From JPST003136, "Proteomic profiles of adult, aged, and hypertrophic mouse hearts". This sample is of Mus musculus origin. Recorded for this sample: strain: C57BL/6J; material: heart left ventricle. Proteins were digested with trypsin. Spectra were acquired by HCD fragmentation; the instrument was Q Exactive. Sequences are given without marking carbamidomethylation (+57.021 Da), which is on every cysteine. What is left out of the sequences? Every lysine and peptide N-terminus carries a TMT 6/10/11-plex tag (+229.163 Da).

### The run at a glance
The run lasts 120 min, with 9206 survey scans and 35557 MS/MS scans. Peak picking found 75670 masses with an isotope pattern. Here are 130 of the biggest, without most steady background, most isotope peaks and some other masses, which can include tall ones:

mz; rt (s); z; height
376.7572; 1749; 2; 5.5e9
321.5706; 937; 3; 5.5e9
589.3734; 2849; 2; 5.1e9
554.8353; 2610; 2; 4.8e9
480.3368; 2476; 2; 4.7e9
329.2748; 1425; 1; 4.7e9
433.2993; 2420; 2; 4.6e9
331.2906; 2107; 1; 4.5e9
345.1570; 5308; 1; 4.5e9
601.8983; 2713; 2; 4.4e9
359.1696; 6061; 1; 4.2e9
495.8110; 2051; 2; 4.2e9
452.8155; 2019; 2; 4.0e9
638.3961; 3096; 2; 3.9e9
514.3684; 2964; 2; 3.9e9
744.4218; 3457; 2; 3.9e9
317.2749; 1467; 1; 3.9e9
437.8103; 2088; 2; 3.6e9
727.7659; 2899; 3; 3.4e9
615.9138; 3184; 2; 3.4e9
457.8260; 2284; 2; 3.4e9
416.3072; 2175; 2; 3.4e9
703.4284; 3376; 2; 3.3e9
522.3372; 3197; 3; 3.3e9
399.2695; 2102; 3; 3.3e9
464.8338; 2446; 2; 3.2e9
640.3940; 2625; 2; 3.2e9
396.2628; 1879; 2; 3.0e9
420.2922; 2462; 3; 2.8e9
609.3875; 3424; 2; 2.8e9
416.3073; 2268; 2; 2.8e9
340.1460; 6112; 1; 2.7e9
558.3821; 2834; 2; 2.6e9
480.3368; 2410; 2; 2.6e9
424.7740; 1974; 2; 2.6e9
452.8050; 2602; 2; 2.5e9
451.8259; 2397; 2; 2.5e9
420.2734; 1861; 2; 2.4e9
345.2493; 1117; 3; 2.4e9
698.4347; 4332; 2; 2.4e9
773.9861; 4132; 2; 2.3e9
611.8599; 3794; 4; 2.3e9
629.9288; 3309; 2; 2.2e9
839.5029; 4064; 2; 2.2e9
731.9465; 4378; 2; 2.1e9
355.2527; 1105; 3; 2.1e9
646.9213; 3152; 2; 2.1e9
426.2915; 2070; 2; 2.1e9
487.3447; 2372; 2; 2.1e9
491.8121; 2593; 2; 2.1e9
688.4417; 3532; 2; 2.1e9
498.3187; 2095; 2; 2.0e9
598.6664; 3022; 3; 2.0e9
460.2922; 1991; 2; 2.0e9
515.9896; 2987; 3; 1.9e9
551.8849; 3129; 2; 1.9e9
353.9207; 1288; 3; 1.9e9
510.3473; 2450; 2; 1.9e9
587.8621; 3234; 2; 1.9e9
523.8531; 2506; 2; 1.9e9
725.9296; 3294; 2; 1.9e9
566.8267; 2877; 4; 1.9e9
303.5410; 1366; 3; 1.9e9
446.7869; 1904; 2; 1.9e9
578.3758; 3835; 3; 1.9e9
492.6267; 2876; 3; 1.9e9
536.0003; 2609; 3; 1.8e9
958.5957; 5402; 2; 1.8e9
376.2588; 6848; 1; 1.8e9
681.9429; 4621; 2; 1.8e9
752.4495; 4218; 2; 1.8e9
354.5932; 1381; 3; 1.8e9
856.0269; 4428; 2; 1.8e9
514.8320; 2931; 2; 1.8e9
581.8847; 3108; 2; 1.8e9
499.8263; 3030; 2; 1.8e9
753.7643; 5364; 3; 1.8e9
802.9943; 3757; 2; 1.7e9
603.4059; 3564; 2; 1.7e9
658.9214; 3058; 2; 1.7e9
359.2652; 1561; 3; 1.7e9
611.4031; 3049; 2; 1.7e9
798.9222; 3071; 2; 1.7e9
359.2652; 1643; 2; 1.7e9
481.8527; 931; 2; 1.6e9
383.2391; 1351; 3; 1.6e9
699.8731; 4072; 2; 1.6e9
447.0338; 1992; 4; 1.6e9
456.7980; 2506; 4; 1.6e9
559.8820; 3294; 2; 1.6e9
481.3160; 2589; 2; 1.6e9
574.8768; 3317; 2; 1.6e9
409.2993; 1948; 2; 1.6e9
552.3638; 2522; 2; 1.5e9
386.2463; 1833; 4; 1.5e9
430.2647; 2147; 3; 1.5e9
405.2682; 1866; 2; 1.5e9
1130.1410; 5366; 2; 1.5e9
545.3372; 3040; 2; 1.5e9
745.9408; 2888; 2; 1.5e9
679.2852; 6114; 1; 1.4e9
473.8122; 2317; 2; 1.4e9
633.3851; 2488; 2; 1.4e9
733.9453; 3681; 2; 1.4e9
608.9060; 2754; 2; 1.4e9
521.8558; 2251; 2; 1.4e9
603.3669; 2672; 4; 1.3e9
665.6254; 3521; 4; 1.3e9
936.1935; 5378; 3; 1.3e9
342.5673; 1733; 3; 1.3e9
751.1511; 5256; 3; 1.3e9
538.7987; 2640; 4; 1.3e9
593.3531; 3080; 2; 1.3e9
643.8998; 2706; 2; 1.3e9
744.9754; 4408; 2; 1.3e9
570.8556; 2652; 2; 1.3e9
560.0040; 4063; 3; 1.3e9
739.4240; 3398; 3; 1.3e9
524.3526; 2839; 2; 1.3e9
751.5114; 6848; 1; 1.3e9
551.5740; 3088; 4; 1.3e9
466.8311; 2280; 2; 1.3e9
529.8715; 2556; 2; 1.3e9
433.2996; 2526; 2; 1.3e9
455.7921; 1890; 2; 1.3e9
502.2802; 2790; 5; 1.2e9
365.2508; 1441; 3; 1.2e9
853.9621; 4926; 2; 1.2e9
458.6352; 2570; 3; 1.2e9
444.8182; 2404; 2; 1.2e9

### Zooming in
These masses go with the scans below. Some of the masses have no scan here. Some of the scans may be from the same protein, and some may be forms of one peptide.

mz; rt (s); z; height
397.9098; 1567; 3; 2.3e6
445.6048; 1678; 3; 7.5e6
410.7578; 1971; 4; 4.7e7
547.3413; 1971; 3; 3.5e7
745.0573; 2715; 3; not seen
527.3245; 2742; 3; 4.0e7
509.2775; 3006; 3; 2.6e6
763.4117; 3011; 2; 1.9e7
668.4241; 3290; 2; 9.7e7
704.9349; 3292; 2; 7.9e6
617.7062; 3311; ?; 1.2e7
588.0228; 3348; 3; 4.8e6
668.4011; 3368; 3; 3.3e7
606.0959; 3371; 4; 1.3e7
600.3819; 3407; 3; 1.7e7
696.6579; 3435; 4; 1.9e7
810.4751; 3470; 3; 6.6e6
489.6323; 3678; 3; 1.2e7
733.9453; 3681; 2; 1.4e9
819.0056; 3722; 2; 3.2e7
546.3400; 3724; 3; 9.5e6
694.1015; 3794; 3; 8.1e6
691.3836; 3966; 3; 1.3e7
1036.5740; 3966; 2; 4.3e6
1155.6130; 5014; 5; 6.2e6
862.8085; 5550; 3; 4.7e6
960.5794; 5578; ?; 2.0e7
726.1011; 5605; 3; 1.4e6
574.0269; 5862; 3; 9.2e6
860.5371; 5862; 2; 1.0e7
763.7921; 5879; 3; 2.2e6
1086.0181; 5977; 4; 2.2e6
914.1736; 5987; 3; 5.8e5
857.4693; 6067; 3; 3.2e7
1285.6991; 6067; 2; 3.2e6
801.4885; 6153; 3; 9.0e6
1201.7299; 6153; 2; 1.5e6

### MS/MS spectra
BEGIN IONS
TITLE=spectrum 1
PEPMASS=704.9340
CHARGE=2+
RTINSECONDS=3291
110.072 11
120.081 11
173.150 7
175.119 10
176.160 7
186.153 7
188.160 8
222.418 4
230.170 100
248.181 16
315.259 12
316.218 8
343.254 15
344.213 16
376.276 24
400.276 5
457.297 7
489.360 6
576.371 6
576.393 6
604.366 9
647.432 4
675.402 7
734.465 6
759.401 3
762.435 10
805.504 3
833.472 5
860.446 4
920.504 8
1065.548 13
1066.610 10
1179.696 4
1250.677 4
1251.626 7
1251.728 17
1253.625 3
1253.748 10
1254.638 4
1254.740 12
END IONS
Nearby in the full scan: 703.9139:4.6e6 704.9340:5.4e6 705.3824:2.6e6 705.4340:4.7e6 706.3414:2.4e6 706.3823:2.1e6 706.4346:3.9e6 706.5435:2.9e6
What each peak is:
120.081  imm(F)
230.170  cleaved tag
315.259  a1
343.254  b1
376.276  y1
400.276  b2
457.297  b3
489.360  y2
576.371  a4
576.393  y3
604.366  b4
647.432  y4
675.402  b5
734.465  y5
762.435  b6
805.504  y6
833.472  b7
920.504  b8
1066.610  y9
Top candidate: LGGFASASLK
P(correct): 99%

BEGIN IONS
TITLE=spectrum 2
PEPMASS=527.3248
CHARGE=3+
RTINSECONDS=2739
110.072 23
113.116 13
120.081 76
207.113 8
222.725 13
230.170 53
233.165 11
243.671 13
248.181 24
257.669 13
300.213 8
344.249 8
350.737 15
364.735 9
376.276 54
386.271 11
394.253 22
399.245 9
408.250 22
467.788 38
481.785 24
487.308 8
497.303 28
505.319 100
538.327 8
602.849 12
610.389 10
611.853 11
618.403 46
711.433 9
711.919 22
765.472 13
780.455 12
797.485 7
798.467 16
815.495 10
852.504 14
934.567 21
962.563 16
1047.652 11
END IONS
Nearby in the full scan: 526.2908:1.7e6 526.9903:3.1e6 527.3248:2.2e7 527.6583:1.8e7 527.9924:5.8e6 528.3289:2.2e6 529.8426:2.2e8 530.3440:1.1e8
What each peak is:
120.081  imm(F)
230.170  cleaved tag
257.669  b2^2+
364.735  b4^2+
376.276  y1
386.271  b1
399.245  b5-H2O^2+
408.250  b5^2+
481.785  b6^2+
487.308  y2-H2O
497.303  b2-NH3
505.319  y2
538.327  b7^2+
602.849  b8^2+
610.389  b3-NH3
618.403  y3
711.433  b4-NH3
765.472  y4
797.485  b5-H2O
798.467  b5-NH3
815.495  b5
852.504  y5
934.567  a6
962.563  b6
Top candidate: RQLTSFIEK
P(correct): 99%

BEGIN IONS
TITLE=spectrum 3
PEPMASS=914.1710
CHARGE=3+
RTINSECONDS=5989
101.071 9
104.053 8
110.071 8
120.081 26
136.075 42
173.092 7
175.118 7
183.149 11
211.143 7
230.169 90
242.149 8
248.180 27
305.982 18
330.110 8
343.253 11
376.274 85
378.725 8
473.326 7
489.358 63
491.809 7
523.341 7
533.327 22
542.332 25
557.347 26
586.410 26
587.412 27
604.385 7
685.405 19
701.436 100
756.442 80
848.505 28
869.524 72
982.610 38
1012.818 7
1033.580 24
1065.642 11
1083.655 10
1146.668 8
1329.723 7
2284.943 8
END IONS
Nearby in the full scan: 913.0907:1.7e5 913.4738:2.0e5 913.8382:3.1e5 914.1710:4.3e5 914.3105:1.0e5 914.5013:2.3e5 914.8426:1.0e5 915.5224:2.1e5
What each peak is: no ion series assigned
Top candidate: unidentified

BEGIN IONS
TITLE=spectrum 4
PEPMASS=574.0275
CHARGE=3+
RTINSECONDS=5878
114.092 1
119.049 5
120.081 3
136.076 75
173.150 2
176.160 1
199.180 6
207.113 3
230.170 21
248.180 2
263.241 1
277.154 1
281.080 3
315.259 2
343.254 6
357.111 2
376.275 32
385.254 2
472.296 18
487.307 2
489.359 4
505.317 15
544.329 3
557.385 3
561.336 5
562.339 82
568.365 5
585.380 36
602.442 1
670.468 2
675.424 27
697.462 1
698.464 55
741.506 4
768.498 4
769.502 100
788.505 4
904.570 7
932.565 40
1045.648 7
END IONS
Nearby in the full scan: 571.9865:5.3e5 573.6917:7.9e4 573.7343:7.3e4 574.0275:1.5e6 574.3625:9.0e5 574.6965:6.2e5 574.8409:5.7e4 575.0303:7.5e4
What each peak is:
136.076  imm(Y)
230.170  cleaved tag
277.154  internal YL
315.259  a1
343.254  b1
376.275  y1
472.296  b2
487.307  y2-H2O
505.317  y2
544.329  y3-H2O
557.385  a3
562.339  y3
585.380  b3
670.468  a4
675.424  y4
698.464  b4
741.506  a5
769.502  b5
788.505  y5
904.570  a6
932.565  b6
1045.648  b7
Top candidate: LELLAYLLGEK
P(correct): 99%

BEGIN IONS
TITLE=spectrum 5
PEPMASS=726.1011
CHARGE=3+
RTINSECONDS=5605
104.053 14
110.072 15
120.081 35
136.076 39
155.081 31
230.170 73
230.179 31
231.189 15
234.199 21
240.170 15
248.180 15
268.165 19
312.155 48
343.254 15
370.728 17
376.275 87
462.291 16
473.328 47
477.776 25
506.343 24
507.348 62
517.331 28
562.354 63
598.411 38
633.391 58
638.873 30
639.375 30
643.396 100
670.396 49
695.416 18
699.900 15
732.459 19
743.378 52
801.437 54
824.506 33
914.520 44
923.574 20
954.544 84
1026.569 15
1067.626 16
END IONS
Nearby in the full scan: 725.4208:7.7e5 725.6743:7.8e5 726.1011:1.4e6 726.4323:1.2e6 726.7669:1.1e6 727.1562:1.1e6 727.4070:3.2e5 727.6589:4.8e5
What each peak is:
136.076  imm(Y)
230.170  cleaved tag
312.155  internal PVD
343.254  b1
376.275  y1
562.354  y2
633.391  y3
639.375  internal PVDILT
643.396  b4
732.459  y4
954.544  b7
1067.626  b8
Top candidate: IVSNPVDILTYVAWK
P(correct): 99%

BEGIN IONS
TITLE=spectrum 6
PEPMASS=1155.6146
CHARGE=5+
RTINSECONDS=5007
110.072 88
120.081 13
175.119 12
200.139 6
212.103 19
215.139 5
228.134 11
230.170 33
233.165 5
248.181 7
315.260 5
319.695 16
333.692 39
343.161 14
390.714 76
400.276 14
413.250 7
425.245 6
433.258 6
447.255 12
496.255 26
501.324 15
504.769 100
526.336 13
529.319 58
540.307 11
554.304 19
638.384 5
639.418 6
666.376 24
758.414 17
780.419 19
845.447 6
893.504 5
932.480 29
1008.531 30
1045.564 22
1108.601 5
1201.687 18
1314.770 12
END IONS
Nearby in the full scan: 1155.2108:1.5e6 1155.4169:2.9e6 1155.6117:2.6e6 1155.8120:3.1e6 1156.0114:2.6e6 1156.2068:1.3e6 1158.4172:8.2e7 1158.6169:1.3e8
What each peak is: no ion series assigned
Top candidate: unknown

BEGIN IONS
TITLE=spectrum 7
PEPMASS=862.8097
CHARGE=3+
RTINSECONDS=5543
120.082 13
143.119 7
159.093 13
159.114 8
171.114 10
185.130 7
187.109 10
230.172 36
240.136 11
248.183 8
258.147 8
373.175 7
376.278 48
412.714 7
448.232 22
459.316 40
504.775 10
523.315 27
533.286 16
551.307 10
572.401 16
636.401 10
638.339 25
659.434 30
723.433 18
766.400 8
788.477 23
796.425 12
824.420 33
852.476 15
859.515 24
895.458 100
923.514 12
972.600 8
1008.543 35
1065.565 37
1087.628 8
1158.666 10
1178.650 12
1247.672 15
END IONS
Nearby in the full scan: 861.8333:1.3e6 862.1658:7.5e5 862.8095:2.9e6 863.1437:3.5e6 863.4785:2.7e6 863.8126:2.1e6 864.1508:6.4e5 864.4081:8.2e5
What each peak is:
143.119  internal IG-CO
159.093  imm(W)
159.114  internal SV-CO
171.114  internal IG
185.130  internal AI
187.109  internal SV
230.172  cleaved tag
240.136  internal GLS-H2O
258.147  internal GLS
373.175  internal SVAD
376.278  y1
459.316  y2-CH4SO
523.315  y2
551.307  b3
572.401  y3-CH4SO
636.401  y3
638.339  b4
659.434  y4-CH4SO
723.433  y4
788.477  y5-CH4SO
796.425  a5
824.420  b5
852.476  y5
859.515  y6-CH4SO
895.458  b6
923.514  y6
972.600  y7-CH4SO
1008.543  b7
1065.565  b8
1087.628  y8-CH4SO
1158.666  y9-CH4SO
1178.650  b9
1247.672  b10-H2O
Top candidate: GYTSWAIGLSVADLAESIM[+15.9949]K
P(correct): 90%

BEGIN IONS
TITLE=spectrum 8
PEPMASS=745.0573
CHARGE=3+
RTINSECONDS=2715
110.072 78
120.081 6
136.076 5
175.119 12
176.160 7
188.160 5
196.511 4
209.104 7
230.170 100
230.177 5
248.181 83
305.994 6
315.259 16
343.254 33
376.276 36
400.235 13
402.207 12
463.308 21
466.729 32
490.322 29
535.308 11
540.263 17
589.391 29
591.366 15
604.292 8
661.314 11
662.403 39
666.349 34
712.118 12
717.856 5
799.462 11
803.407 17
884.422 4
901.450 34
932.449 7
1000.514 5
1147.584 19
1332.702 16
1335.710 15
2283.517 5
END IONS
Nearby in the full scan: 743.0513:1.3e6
What each peak is:
110.072  imm(H)
120.081  imm(F)
209.104  internal HA
230.170  cleaved tag
376.276  y1
400.235  y5^2+
402.207  b5^2+
463.308  y2
466.729  b6^2+
535.308  b3
540.263  b7^2+
591.366  y3
604.292  b8^2+
661.314  b9^2+
662.403  y4
666.349  b4
717.856  b10^2+
799.462  y5
803.407  b5
932.449  b6
Top candidate: FSAMHEFQNLHAQSK
P(correct): 99%

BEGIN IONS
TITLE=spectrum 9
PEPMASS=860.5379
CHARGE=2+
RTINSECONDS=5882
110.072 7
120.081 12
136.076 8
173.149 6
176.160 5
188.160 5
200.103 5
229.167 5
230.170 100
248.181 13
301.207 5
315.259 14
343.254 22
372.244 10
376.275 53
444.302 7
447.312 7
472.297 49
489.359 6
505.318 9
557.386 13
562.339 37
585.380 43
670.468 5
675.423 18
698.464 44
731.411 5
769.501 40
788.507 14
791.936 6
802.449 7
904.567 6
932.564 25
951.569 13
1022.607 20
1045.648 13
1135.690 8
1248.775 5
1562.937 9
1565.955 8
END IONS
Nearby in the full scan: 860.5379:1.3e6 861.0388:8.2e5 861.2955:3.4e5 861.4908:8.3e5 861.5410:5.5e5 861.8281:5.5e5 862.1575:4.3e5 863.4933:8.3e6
Same neutral mass as scan 4, at another charge and at about the same time. Shared peaks include scan 4's b5, b6, b7, y1, y2, y3, y4 and y5.
What each peak is:
136.076  imm(Y)
230.170  cleaved tag
315.259  a1
343.254  b1
376.275  y1
444.302  a2
472.297  b2
505.318  y2
557.386  a3
562.339  y3
585.380  b3
670.468  a4
675.423  y4
698.464  b4
769.501  b5
788.507  y5
904.567  a6
932.564  b6
951.569  y6
1022.607  y7
1045.648  b7
1135.690  y8
1248.775  y9
Top candidate: LELLAYLLGEK
P(correct): 99%

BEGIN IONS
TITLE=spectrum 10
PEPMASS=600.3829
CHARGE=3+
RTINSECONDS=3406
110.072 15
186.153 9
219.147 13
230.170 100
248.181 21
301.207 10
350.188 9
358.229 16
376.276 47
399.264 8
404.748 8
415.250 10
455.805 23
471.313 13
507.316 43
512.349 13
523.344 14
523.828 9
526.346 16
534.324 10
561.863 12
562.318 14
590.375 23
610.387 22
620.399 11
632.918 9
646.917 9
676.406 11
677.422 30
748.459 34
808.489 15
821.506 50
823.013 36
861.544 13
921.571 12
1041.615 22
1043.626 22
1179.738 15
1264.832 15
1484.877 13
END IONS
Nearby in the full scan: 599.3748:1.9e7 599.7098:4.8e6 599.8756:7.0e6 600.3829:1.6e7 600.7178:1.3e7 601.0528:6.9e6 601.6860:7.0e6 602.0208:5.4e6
What each peak is:
230.170  cleaved tag
358.229  b1
376.276  y1
404.748  b5-NH3^2+
471.313  b2
507.316  y2
526.346  b7^2+
561.863  b8^2+
590.375  b9^2+
610.387  b3-NH3
620.399  y3
646.917  b10^2+
677.422  y4
748.459  y5
808.489  b5-NH3
861.544  y6
921.571  b6-NH3
1179.738  b9
Top candidate: QLRPTLIAGIMK
P(correct): 99%

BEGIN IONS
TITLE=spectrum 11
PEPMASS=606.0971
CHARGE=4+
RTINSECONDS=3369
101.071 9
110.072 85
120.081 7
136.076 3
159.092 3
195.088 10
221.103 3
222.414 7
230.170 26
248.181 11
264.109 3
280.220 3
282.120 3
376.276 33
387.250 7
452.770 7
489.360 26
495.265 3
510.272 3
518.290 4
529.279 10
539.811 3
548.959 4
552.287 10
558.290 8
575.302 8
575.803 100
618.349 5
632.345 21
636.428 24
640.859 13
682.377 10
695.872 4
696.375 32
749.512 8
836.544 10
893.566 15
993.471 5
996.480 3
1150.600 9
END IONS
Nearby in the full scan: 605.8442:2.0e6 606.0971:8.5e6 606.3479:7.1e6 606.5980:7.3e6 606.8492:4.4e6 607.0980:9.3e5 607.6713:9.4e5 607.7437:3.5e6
What each peak is:
101.071  imm(Q)
110.072  imm(H)
120.081  imm(F)
195.088  internal HG
230.170  cleaved tag
264.109  internal HGS-H2O
282.120  internal HGS
376.276  y1
387.250  b3^2+
452.770  b4^2+
489.360  y2
510.272  b9^3+
518.290  b5^2+
529.279  b10^3+
558.290  b11^3+
575.803  b6^2+
632.345  b7^2+
636.428  y3
696.375  b8^2+
749.512  y4
836.544  y5
893.566  y6
1150.600  b6
Top candidate: KGEMMDLQHGSLFLK
P(correct): 99%

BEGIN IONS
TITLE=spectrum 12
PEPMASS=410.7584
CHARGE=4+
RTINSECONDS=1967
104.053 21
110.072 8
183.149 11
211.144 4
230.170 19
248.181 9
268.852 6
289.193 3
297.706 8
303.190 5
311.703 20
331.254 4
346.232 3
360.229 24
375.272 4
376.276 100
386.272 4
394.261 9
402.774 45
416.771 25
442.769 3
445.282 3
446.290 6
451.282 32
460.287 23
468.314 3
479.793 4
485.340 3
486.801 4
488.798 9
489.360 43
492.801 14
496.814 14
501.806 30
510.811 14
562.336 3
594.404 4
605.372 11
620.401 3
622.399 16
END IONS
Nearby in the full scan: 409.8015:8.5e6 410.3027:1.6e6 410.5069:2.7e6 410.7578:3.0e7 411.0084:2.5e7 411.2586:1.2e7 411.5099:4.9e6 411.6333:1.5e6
What each peak is:
104.053  imm(M)
110.072  imm(H)
183.149  internal PI-CO
211.144  internal PI
230.170  cleaved tag
303.190  b3-NH3^2+
311.703  b3^2+
360.229  b4^2+
376.276  y1
386.272  b1
416.771  b5^2+
451.282  b6-H2O^2+
460.287  b6^2+
468.314  b2-NH3
485.340  b2
489.360  y2
501.806  b7-H2O^2+
510.811  b7^2+
594.404  a3
605.372  b3-NH3
620.401  y3
622.399  b3
Top candidate: RVHPISTMIK
P(correct): 99%

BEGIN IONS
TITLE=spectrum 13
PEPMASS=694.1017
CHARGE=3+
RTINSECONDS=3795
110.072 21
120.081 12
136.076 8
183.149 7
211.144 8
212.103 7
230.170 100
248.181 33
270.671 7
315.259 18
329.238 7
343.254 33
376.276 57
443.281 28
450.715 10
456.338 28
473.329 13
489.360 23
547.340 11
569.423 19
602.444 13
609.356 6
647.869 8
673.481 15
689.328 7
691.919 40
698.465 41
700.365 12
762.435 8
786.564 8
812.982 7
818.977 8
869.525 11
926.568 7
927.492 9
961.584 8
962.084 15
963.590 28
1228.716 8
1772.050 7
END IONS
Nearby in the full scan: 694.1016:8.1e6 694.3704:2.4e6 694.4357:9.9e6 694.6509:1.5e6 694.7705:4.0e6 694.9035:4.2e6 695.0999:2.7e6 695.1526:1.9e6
What each peak is:
212.103  internal PN
230.170  cleaved tag
315.259  a1
343.254  b1
376.276  y1
456.338  b2
489.360  y2
569.423  b3
602.444  y3
647.869  b9^2+
673.481  y4
691.919  y10^2+
698.465  b4
786.564  y5
812.982  y12^2+
869.525  y13^2+
Top candidate: LILEPNNRDIALLK
P(correct): 99%

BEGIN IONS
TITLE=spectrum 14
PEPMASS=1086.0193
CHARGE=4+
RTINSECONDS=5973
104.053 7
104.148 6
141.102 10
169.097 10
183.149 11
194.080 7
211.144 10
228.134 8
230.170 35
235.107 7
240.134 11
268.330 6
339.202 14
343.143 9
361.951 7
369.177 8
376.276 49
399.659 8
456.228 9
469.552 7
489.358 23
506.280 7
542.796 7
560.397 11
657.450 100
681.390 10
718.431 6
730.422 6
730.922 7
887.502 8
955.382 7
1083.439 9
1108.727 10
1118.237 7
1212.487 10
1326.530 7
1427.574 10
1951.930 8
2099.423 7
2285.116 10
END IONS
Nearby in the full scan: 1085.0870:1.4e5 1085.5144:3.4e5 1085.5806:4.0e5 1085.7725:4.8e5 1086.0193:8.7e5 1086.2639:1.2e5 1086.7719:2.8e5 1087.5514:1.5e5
What each peak is:
104.053  imm(M)
141.102  internal PA-CO
169.097  internal PA
183.149  internal PL-CO
211.144  internal PL
228.134  internal NI
230.170  cleaved tag
240.134  internal PAA
339.202  internal PLQ
343.143  internal PMN
369.177  internal PAAE
376.276  y1
456.228  internal PMNI
489.358  y2
506.280  b2
560.397  y3
657.450  y4
955.382  b5
1083.439  b6
1108.727  y8
1212.487  b7
1326.530  b8
1427.574  b9
Top candidate: FEECCQENTPMNIFMCTYFMPAAEPLQLPAIK isolated at M+2
P(correct): 80%
Other candidates: FEECCQENTPMN[+0.9840]IFMCTYFMPAAEPLQLPAIK isolated at M+1 (confidence 10%)
A deamidated peptide is hard to tell from a heavier isotope of the unmodified one.

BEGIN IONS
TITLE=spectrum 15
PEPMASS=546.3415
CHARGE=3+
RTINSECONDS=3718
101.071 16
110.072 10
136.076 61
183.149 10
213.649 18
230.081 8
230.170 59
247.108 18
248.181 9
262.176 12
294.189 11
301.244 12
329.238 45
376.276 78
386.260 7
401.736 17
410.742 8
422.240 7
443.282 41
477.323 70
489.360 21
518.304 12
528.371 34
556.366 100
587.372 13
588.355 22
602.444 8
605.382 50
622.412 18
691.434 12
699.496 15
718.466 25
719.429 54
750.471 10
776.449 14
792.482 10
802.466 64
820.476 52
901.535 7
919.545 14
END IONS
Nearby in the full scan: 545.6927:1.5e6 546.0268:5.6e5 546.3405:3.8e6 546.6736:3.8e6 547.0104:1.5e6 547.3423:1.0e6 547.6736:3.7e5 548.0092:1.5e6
What each peak is:
101.071  imm(Q)
136.076  imm(Y)
230.170  cleaved tag
294.189  y3-H2O^2+
301.244  a1
329.238  b1
376.276  y1
386.260  b2
443.282  b3
477.323  y2
528.371  a4
556.366  b4
587.372  y3-H2O
588.355  y3-NH3
605.382  y3
691.434  a5
718.466  y4
719.429  b5
792.482  a6
802.466  b6-H2O
820.476  b6
901.535  b7-H2O
919.545  b7
Top candidate: VGGIYTVLQTK
P(correct): 99%
Looks chimeric with: VPPVQVSPLIK, 3+, precursor 545.69. Ions: y2 489.360, y3 602.444, b4 622.412, y4 699.496, b5 750.471

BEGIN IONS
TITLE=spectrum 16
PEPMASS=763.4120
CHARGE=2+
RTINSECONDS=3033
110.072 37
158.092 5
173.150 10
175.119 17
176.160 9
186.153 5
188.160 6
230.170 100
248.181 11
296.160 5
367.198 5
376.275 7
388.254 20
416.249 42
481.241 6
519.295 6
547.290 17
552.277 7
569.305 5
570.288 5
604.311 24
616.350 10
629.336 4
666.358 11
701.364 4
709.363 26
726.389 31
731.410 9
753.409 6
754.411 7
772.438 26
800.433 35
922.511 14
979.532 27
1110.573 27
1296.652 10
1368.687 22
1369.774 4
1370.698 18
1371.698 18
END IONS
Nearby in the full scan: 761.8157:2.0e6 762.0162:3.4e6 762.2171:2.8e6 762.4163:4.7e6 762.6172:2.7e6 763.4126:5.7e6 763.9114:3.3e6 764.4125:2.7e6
What each peak is:
158.092  y1-NH3
175.119  y1
230.170  cleaved tag
296.160  internal PPT
367.198  internal PPTA
388.254  a1
416.249  b1
481.241  internal PPTAN
519.295  a2
547.290  b2
552.277  internal PPTANA
604.311  b3
629.336  y6
701.364  b4
709.363  y7-NH3
726.389  y7
754.411  parent-H2O^2+
772.438  a5
800.433  b5
922.511  y9
979.532  y10
1110.573  y11
Top candidate: WMGPVPPTANAR
P(correct): 99%

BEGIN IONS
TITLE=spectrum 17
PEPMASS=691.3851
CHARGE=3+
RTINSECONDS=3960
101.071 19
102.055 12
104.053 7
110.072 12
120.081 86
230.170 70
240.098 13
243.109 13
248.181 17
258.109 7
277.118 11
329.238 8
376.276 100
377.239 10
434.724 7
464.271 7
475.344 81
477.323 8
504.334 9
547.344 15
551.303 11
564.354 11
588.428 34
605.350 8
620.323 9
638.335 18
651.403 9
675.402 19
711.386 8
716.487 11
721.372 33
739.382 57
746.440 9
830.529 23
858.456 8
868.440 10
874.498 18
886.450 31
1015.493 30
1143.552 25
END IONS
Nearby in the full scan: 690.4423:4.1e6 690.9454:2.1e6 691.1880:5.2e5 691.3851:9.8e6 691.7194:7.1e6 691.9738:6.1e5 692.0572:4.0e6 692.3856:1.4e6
What each peak is:
101.071  imm(Q)
102.055  imm(E)
120.081  imm(F)
230.170  cleaved tag
240.098  internal EQ-H2O
243.109  internal NQ
258.109  internal EQ
277.118  internal FE
376.276  y1
377.239  b1
464.271  b2
475.344  y2
551.303  b3
588.428  y3
620.323  b4-H2O
638.335  b4
711.386  a5
716.487  y4
721.372  b5-H2O
739.382  b5
830.529  y5
858.456  a6
868.440  b6-H2O
886.450  b6
1015.493  b7
1143.552  b8
Top candidate: FSSSTFEQVNQLVK
P(correct): 99%

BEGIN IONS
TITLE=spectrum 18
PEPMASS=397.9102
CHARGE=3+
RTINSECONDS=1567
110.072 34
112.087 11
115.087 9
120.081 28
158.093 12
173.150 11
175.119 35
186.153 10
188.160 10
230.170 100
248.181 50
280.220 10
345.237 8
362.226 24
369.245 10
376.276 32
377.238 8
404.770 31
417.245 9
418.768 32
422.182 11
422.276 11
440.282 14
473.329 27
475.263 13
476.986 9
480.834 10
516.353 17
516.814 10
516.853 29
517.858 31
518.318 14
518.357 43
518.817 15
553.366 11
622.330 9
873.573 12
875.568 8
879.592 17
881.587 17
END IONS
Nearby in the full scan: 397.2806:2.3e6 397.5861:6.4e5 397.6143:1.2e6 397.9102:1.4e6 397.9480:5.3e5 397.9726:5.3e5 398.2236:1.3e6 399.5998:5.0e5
What each peak is:
112.087  imm(R-NH3)
120.081  imm(F)
158.093  y1-NH3
175.119  y1
230.170  cleaved tag
440.282  b2-NH3
475.263  y4
553.366  b3-NH3
622.330  y5
Top candidate: RAIFATQR
P(correct): 80%

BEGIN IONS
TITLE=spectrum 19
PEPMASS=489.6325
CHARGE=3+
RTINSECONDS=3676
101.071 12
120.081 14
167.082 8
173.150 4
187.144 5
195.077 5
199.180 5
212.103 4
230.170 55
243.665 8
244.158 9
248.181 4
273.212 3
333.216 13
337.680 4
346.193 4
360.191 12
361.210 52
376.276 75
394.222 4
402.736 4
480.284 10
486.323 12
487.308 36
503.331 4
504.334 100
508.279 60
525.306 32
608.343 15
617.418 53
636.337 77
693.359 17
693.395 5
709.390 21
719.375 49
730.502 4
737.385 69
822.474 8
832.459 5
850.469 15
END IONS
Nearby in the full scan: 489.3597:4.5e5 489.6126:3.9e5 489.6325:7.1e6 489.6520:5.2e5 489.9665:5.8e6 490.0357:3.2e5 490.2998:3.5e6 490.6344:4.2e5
What each peak is:
101.071  imm(Q)
120.081  imm(F)
230.170  cleaved tag
244.158  y2-NH3^2+
333.216  a1
361.210  b1
376.276  y1
480.284  a2
486.323  y2-H2O
487.308  y2-NH3
504.334  y2
508.279  b2
608.343  a3
617.418  y3
636.337  b3
709.390  a4
719.375  b4-H2O
730.502  y4
737.385  b4
822.474  a5
832.459  b5-H2O
850.469  b5
Top candidate: MFQTLIQK
P(correct): 99%

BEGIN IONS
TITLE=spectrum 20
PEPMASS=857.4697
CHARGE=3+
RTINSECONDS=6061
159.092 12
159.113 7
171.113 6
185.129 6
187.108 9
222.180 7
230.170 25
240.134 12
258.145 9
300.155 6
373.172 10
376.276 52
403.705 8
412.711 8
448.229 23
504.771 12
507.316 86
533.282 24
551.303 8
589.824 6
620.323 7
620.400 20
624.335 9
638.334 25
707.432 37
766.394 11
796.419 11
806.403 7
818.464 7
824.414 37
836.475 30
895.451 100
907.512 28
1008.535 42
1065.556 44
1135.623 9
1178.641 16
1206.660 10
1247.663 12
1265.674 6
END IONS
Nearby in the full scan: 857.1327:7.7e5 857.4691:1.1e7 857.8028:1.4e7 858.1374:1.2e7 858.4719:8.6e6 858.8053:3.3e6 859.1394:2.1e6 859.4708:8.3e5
Relative to scan 7, this peptide measures about 16.02 Da lighter. The peaks in common include scan 7's b3, b4, b5, b6, b7, b8, b9 and y1. Shifted by that mass: that scan's y5 to 836.475, y6 to 907.512.
What each peak is:
159.092  imm(W)
159.113  internal SV-CO
171.113  internal IG
185.129  internal AI
187.108  internal SV
230.170  cleaved tag
240.134  internal GLS-H2O
258.145  internal GLS
300.155  internal ADL
373.172  internal SVAD
376.276  y1
507.316  y2
551.303  b3
620.323  b4-H2O
620.400  y3
638.334  b4
707.432  y4
796.419  a5
806.403  b5-H2O
818.464  y5-H2O
824.414  b5
836.475  y5
895.451  b6
907.512  y6
1008.535  b7
1065.556  b8
1135.623  y8
1178.641  b9
1206.660  y9
1247.663  b10-H2O
1265.674  b10
Top candidate: GYTSWAIGLSVADLAESIMK
P(correct): 99%

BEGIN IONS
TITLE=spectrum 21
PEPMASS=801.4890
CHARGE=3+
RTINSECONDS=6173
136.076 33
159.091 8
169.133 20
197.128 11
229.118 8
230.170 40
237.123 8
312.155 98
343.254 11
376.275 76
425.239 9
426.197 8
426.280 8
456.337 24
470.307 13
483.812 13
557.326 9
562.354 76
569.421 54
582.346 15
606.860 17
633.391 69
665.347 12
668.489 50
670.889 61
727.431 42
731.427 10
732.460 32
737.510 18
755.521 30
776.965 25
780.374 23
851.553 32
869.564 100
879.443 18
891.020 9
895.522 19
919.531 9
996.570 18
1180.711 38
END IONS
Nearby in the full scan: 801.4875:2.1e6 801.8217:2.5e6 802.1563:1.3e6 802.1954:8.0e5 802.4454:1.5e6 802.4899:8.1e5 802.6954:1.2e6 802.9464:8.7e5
Against scan 5, this peptide measures about 226.16 Da heavier. Recurring here: scan 5's b1, y1, y2, y3 and y4. Shifted by that mass: scan 5's b4 to 869.564 (b6 here), b7 to 1180.711 (b9 here).
What each peak is:
136.076  imm(Y)
159.091  imm(W)
169.133  internal PV-CO
197.128  internal PV
229.118  internal DI
230.170  cleaved tag
312.155  internal PVD
343.254  b1
376.275  y1
425.239  internal PVDI
426.197  internal NPVD
456.337  b2
562.354  y2
569.421  b3
633.391  y3
668.489  b4
732.460  y4
737.510  b5-H2O
755.521  b5
851.553  b6-H2O
869.564  b6
895.522  y5
996.570  y6
1180.711  b9
Top candidate: LLIVSNPVDILTYVAWK
P(correct): 99%

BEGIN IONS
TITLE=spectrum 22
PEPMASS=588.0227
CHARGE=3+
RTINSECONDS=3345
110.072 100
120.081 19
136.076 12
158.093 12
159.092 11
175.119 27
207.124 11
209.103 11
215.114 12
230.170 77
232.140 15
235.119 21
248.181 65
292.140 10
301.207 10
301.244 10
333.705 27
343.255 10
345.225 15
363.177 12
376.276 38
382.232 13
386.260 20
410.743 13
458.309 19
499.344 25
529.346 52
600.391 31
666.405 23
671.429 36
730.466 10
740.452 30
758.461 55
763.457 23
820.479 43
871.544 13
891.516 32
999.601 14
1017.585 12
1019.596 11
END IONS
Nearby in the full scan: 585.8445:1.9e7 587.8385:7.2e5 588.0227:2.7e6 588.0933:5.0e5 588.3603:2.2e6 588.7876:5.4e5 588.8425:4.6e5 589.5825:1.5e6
What each peak is:
110.072  imm(H)
158.093  y1-NH3
175.119  y1
207.124  internal PH-CO
209.103  internal HA
215.114  y2-NH3
230.170  cleaved tag
232.140  y2
235.119  internal PH
292.140  internal GPH
301.244  a1
333.705  y6^2+
345.225  y3
363.177  internal AGPH
382.232  y7^2+
386.260  b2
410.743  y8^2+
458.309  y4
499.344  b3
529.346  y5
600.391  b4
666.405  y6
671.429  b5
730.466  a6
740.452  b6-H2O
758.461  b6
763.457  y7
820.479  y8
871.544  b7
891.516  y9
999.601  b9
Top candidate: VGLTASLAGPHAILGR
P(correct): 99%

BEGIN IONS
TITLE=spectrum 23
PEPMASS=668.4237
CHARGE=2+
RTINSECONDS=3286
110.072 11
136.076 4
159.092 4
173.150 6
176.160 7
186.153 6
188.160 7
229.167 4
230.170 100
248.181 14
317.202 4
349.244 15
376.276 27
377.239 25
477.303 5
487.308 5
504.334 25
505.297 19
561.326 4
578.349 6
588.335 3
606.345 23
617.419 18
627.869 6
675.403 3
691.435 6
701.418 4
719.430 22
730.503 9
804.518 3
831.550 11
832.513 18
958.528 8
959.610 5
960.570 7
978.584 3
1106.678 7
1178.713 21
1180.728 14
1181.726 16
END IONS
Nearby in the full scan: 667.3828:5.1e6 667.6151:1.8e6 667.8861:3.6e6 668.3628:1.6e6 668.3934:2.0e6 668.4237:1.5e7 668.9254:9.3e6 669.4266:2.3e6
Compared with scan 19, this peptide measures about 131.04 Da lighter. Shared peaks include scan 19's y1, y2, y3 and y4. Shifted by that mass: that scan's b2 to 377.239 (b1 here), b3 to 505.297 (b2 here), b4 to 606.345 (b3 here), b5 to 719.430 (b4 here).
What each peak is:
230.170  cleaved tag
349.244  a1
376.276  y1
377.239  b1
477.303  a2
487.308  y2-NH3
504.334  y2
505.297  b2
578.349  a3
588.335  b3-H2O
606.345  b3
617.419  y3
691.435  a4
701.418  b4-H2O
719.430  b4
730.503  y4
804.518  a5
831.550  y5
832.513  b5
959.610  y6
960.570  b6
Top candidate: FQTLIQK
P(correct): 90%
Other candidates: FQTLLQK (confidence 10%)
The I/L forms fit the peaks equally well.

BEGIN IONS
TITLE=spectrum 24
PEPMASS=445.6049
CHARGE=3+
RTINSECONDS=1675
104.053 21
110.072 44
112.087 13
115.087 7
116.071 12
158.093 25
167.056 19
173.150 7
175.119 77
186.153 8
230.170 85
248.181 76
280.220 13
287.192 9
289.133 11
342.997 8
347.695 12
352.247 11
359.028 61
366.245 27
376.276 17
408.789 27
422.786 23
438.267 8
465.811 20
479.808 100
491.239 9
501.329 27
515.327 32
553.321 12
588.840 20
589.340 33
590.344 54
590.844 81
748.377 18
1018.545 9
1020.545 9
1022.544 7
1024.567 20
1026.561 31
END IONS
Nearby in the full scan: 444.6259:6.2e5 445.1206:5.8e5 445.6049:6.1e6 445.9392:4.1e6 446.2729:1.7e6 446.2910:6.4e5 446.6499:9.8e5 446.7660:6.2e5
What each peak is:
104.053  imm(M)
112.087  imm(R-NH3)
158.093  y1-NH3
175.119  y1
230.170  cleaved tag
289.133  y2-NH3
366.245  b3^2+
422.786  b4^2+
479.808  b5^2+
491.239  y4
515.327  b6^2+
748.377  y7
Top candidate: KGSINAMR
P(correct): 99%

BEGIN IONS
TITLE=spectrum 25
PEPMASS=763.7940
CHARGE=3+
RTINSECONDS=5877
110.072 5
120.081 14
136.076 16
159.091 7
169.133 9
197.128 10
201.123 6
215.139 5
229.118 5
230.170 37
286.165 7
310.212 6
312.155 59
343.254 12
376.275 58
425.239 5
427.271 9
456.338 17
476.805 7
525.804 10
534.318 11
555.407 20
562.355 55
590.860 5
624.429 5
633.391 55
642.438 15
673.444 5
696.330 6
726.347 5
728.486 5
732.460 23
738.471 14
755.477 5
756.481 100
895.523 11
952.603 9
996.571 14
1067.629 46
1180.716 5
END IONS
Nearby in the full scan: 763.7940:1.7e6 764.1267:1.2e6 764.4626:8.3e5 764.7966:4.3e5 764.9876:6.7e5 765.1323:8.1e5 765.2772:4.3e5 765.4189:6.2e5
Compared with scan 5, this peptide measures about 113.08 Da heavier. Shared peaks include that scan's b1, y1, y2, y3 and y4. Shifted by that mass: that scan's b4 to 756.481 (b5 here), b7 to 1067.629 (b8 here), b8 to 1180.716 (b9 here).
What each peak is:
136.076  imm(Y)
159.091  imm(W)
169.133  internal PV-CO
197.128  internal PV
201.123  internal DI-CO
215.139  internal LT
229.118  internal DI
230.170  cleaved tag
312.155  internal PVD
343.254  b1
376.275  y1
425.239  internal PVDI
456.338  b2
555.407  b3
562.355  y2
624.429  b4-H2O
633.391  y3
642.438  b4
728.486  a5
732.460  y4
738.471  b5-H2O
756.481  b5
895.523  y5
952.603  b7
996.571  y6
1067.629  b8
1180.716  b9
Top candidate: LIVSNPVDILTYVAWK
P(correct): 99%

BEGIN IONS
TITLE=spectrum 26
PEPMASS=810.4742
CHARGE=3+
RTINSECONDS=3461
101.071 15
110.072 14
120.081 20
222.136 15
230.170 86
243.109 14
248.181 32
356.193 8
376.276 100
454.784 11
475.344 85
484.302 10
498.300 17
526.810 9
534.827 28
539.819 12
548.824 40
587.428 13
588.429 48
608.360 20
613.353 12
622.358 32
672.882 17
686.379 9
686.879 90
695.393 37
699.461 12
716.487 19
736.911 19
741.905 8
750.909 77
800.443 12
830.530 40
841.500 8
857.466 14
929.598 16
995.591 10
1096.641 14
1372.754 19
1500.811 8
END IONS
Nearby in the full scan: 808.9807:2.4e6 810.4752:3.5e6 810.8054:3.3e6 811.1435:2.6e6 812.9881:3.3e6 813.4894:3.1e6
Against scan 17, the neutral mass is about 357.27 Da heavier. The peaks in common include scan 17's y1, y2, y3, y4 and y5. Shifted by that mass: scan 17's b4 to 995.591 (b5 here), b5 to 1096.641 (b6 here), b7 to 1372.754 (b8 here), b8 to 1500.811 (b9 here).
What each peak is:
101.071  imm(Q)
120.081  imm(F)
230.170  cleaved tag
243.109  internal NQ
356.193  internal NQL
376.276  y1
454.784  b4^2+
475.344  y2
498.300  b5^2+
539.819  b6-H2O^2+
548.824  b6^2+
587.428  b1
588.429  y3
613.353  b7-H2O^2+
622.358  b7^2+
686.879  b8^2+
699.461  y4-NH3
716.487  y4
741.905  b9-H2O^2+
750.909  b9^2+
800.443  b10^2+
830.530  y5
857.466  b11^2+
929.598  y6
995.591  b5
1096.641  b6
1372.754  b8
1500.811  b9
Top candidate: KFSSSTFEQVNQLVK
P(correct): 99%

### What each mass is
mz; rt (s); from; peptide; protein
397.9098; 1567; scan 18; RAIFATQR (uncertain); Gys1, if the peptide is right
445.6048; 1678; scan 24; KGSINAMR; Gstk1
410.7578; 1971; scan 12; RVHPISTMIK; Ldha
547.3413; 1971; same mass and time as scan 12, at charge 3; RVHPISTMIK; Ldha
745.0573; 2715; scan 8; FSAMHEFQNLHAQSK; Gys1
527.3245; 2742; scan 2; RQLTSFIEK; Gc
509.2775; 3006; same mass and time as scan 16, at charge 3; WMGPVPPTANAR; Gstk1
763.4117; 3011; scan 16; WMGPVPPTANAR; Gstk1
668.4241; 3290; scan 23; FQTLIQK; Atp5mj (or a close relative)
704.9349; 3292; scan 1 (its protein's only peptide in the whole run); LGGFASASLK; Art1 (rests on one peptide)
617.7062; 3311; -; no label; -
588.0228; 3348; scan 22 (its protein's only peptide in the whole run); VGLTASLAGPHAILGR; Sod3 (rests on one peptide)
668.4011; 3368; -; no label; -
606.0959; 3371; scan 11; KGEMMDLQHGSLFLK; Ldha
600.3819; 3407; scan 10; QLRPTLIAGIMK; Gstk1
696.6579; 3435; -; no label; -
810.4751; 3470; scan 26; KFSSSTFEQVNQLVK; Gc
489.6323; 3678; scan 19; MFQTLIQK; Atp5mj
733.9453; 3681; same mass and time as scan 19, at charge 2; MFQTLIQK; Atp5mj
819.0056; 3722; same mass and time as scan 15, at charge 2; VGGIYTVLQTK; Gys1
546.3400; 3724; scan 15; VGGIYTVLQTK; Gys1
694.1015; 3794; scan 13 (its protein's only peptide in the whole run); LILEPNNRDIALLK; Plg (rests on one peptide)
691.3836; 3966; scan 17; FSSSTFEQVNQLVK; Gc
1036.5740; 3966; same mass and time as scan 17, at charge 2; FSSSTFEQVNQLVK; Gc
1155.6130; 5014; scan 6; no label; -
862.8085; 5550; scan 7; GYTSWAIGLSVADLAESIM[+15.9949]K; Ldha
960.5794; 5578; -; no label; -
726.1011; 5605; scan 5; IVSNPVDILTYVAWK; Ldha
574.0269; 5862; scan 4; LELLAYLLGEK; Gstk1
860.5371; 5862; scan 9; LELLAYLLGEK; Gstk1
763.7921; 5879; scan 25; LIVSNPVDILTYVAWK; Ldha
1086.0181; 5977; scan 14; FEECCQENTPMNIFMCTYFMPAAEPLQLPAIK isolated at M+2 (uncertain); Gc
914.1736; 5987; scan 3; no label; -
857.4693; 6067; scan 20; GYTSWAIGLSVADLAESIMK; Ldha
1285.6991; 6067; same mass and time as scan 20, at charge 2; GYTSWAIGLSVADLAESIMK; Ldha
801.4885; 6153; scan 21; LLIVSNPVDILTYVAWK; Ldha
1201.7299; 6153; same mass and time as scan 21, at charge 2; LLIVSNPVDILTYVAWK; Ldha

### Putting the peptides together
- Scans 2, 14, 17 and 26: 4 peptides of Vitamin D-binding protein (Gc, P21614). These scans cover residues 51-65, 296-327 and 394-402 of its 476 residues.
- Scans 4, 9, 10, 16 and 24: 4 peptides of Glutathione S-transferase kappa 1 (Gstk1, Q9DCM2). These scans cover residues 38-49, 94-101 and 203-225 of its 226 residues.
- Scans 5, 7, 11, 12, 20, 21 and 25: 6 peptides of L-lactate dehydrogenase A chain (Ldha, P06151). These scans cover residues 59-73, 133-149, 246-265 and 269-278 of its 332 residues.
- Scans 8 and 15: 2 peptides of Glycogen [starch] synthase, muscle (Gys1, Q9Z1E4). These scans cover residues 40-50 and 287-301 of its 738 residues. Scan 18 may belong here too.
- Scans 19 and 23: 2 peptides of ATP synthase F(0) complex subunit j, mitochondrial (Atp5mj, P56379). These scans cover residues 1-8 of its 58 residues. 1 of the peptides could also come from a close relative.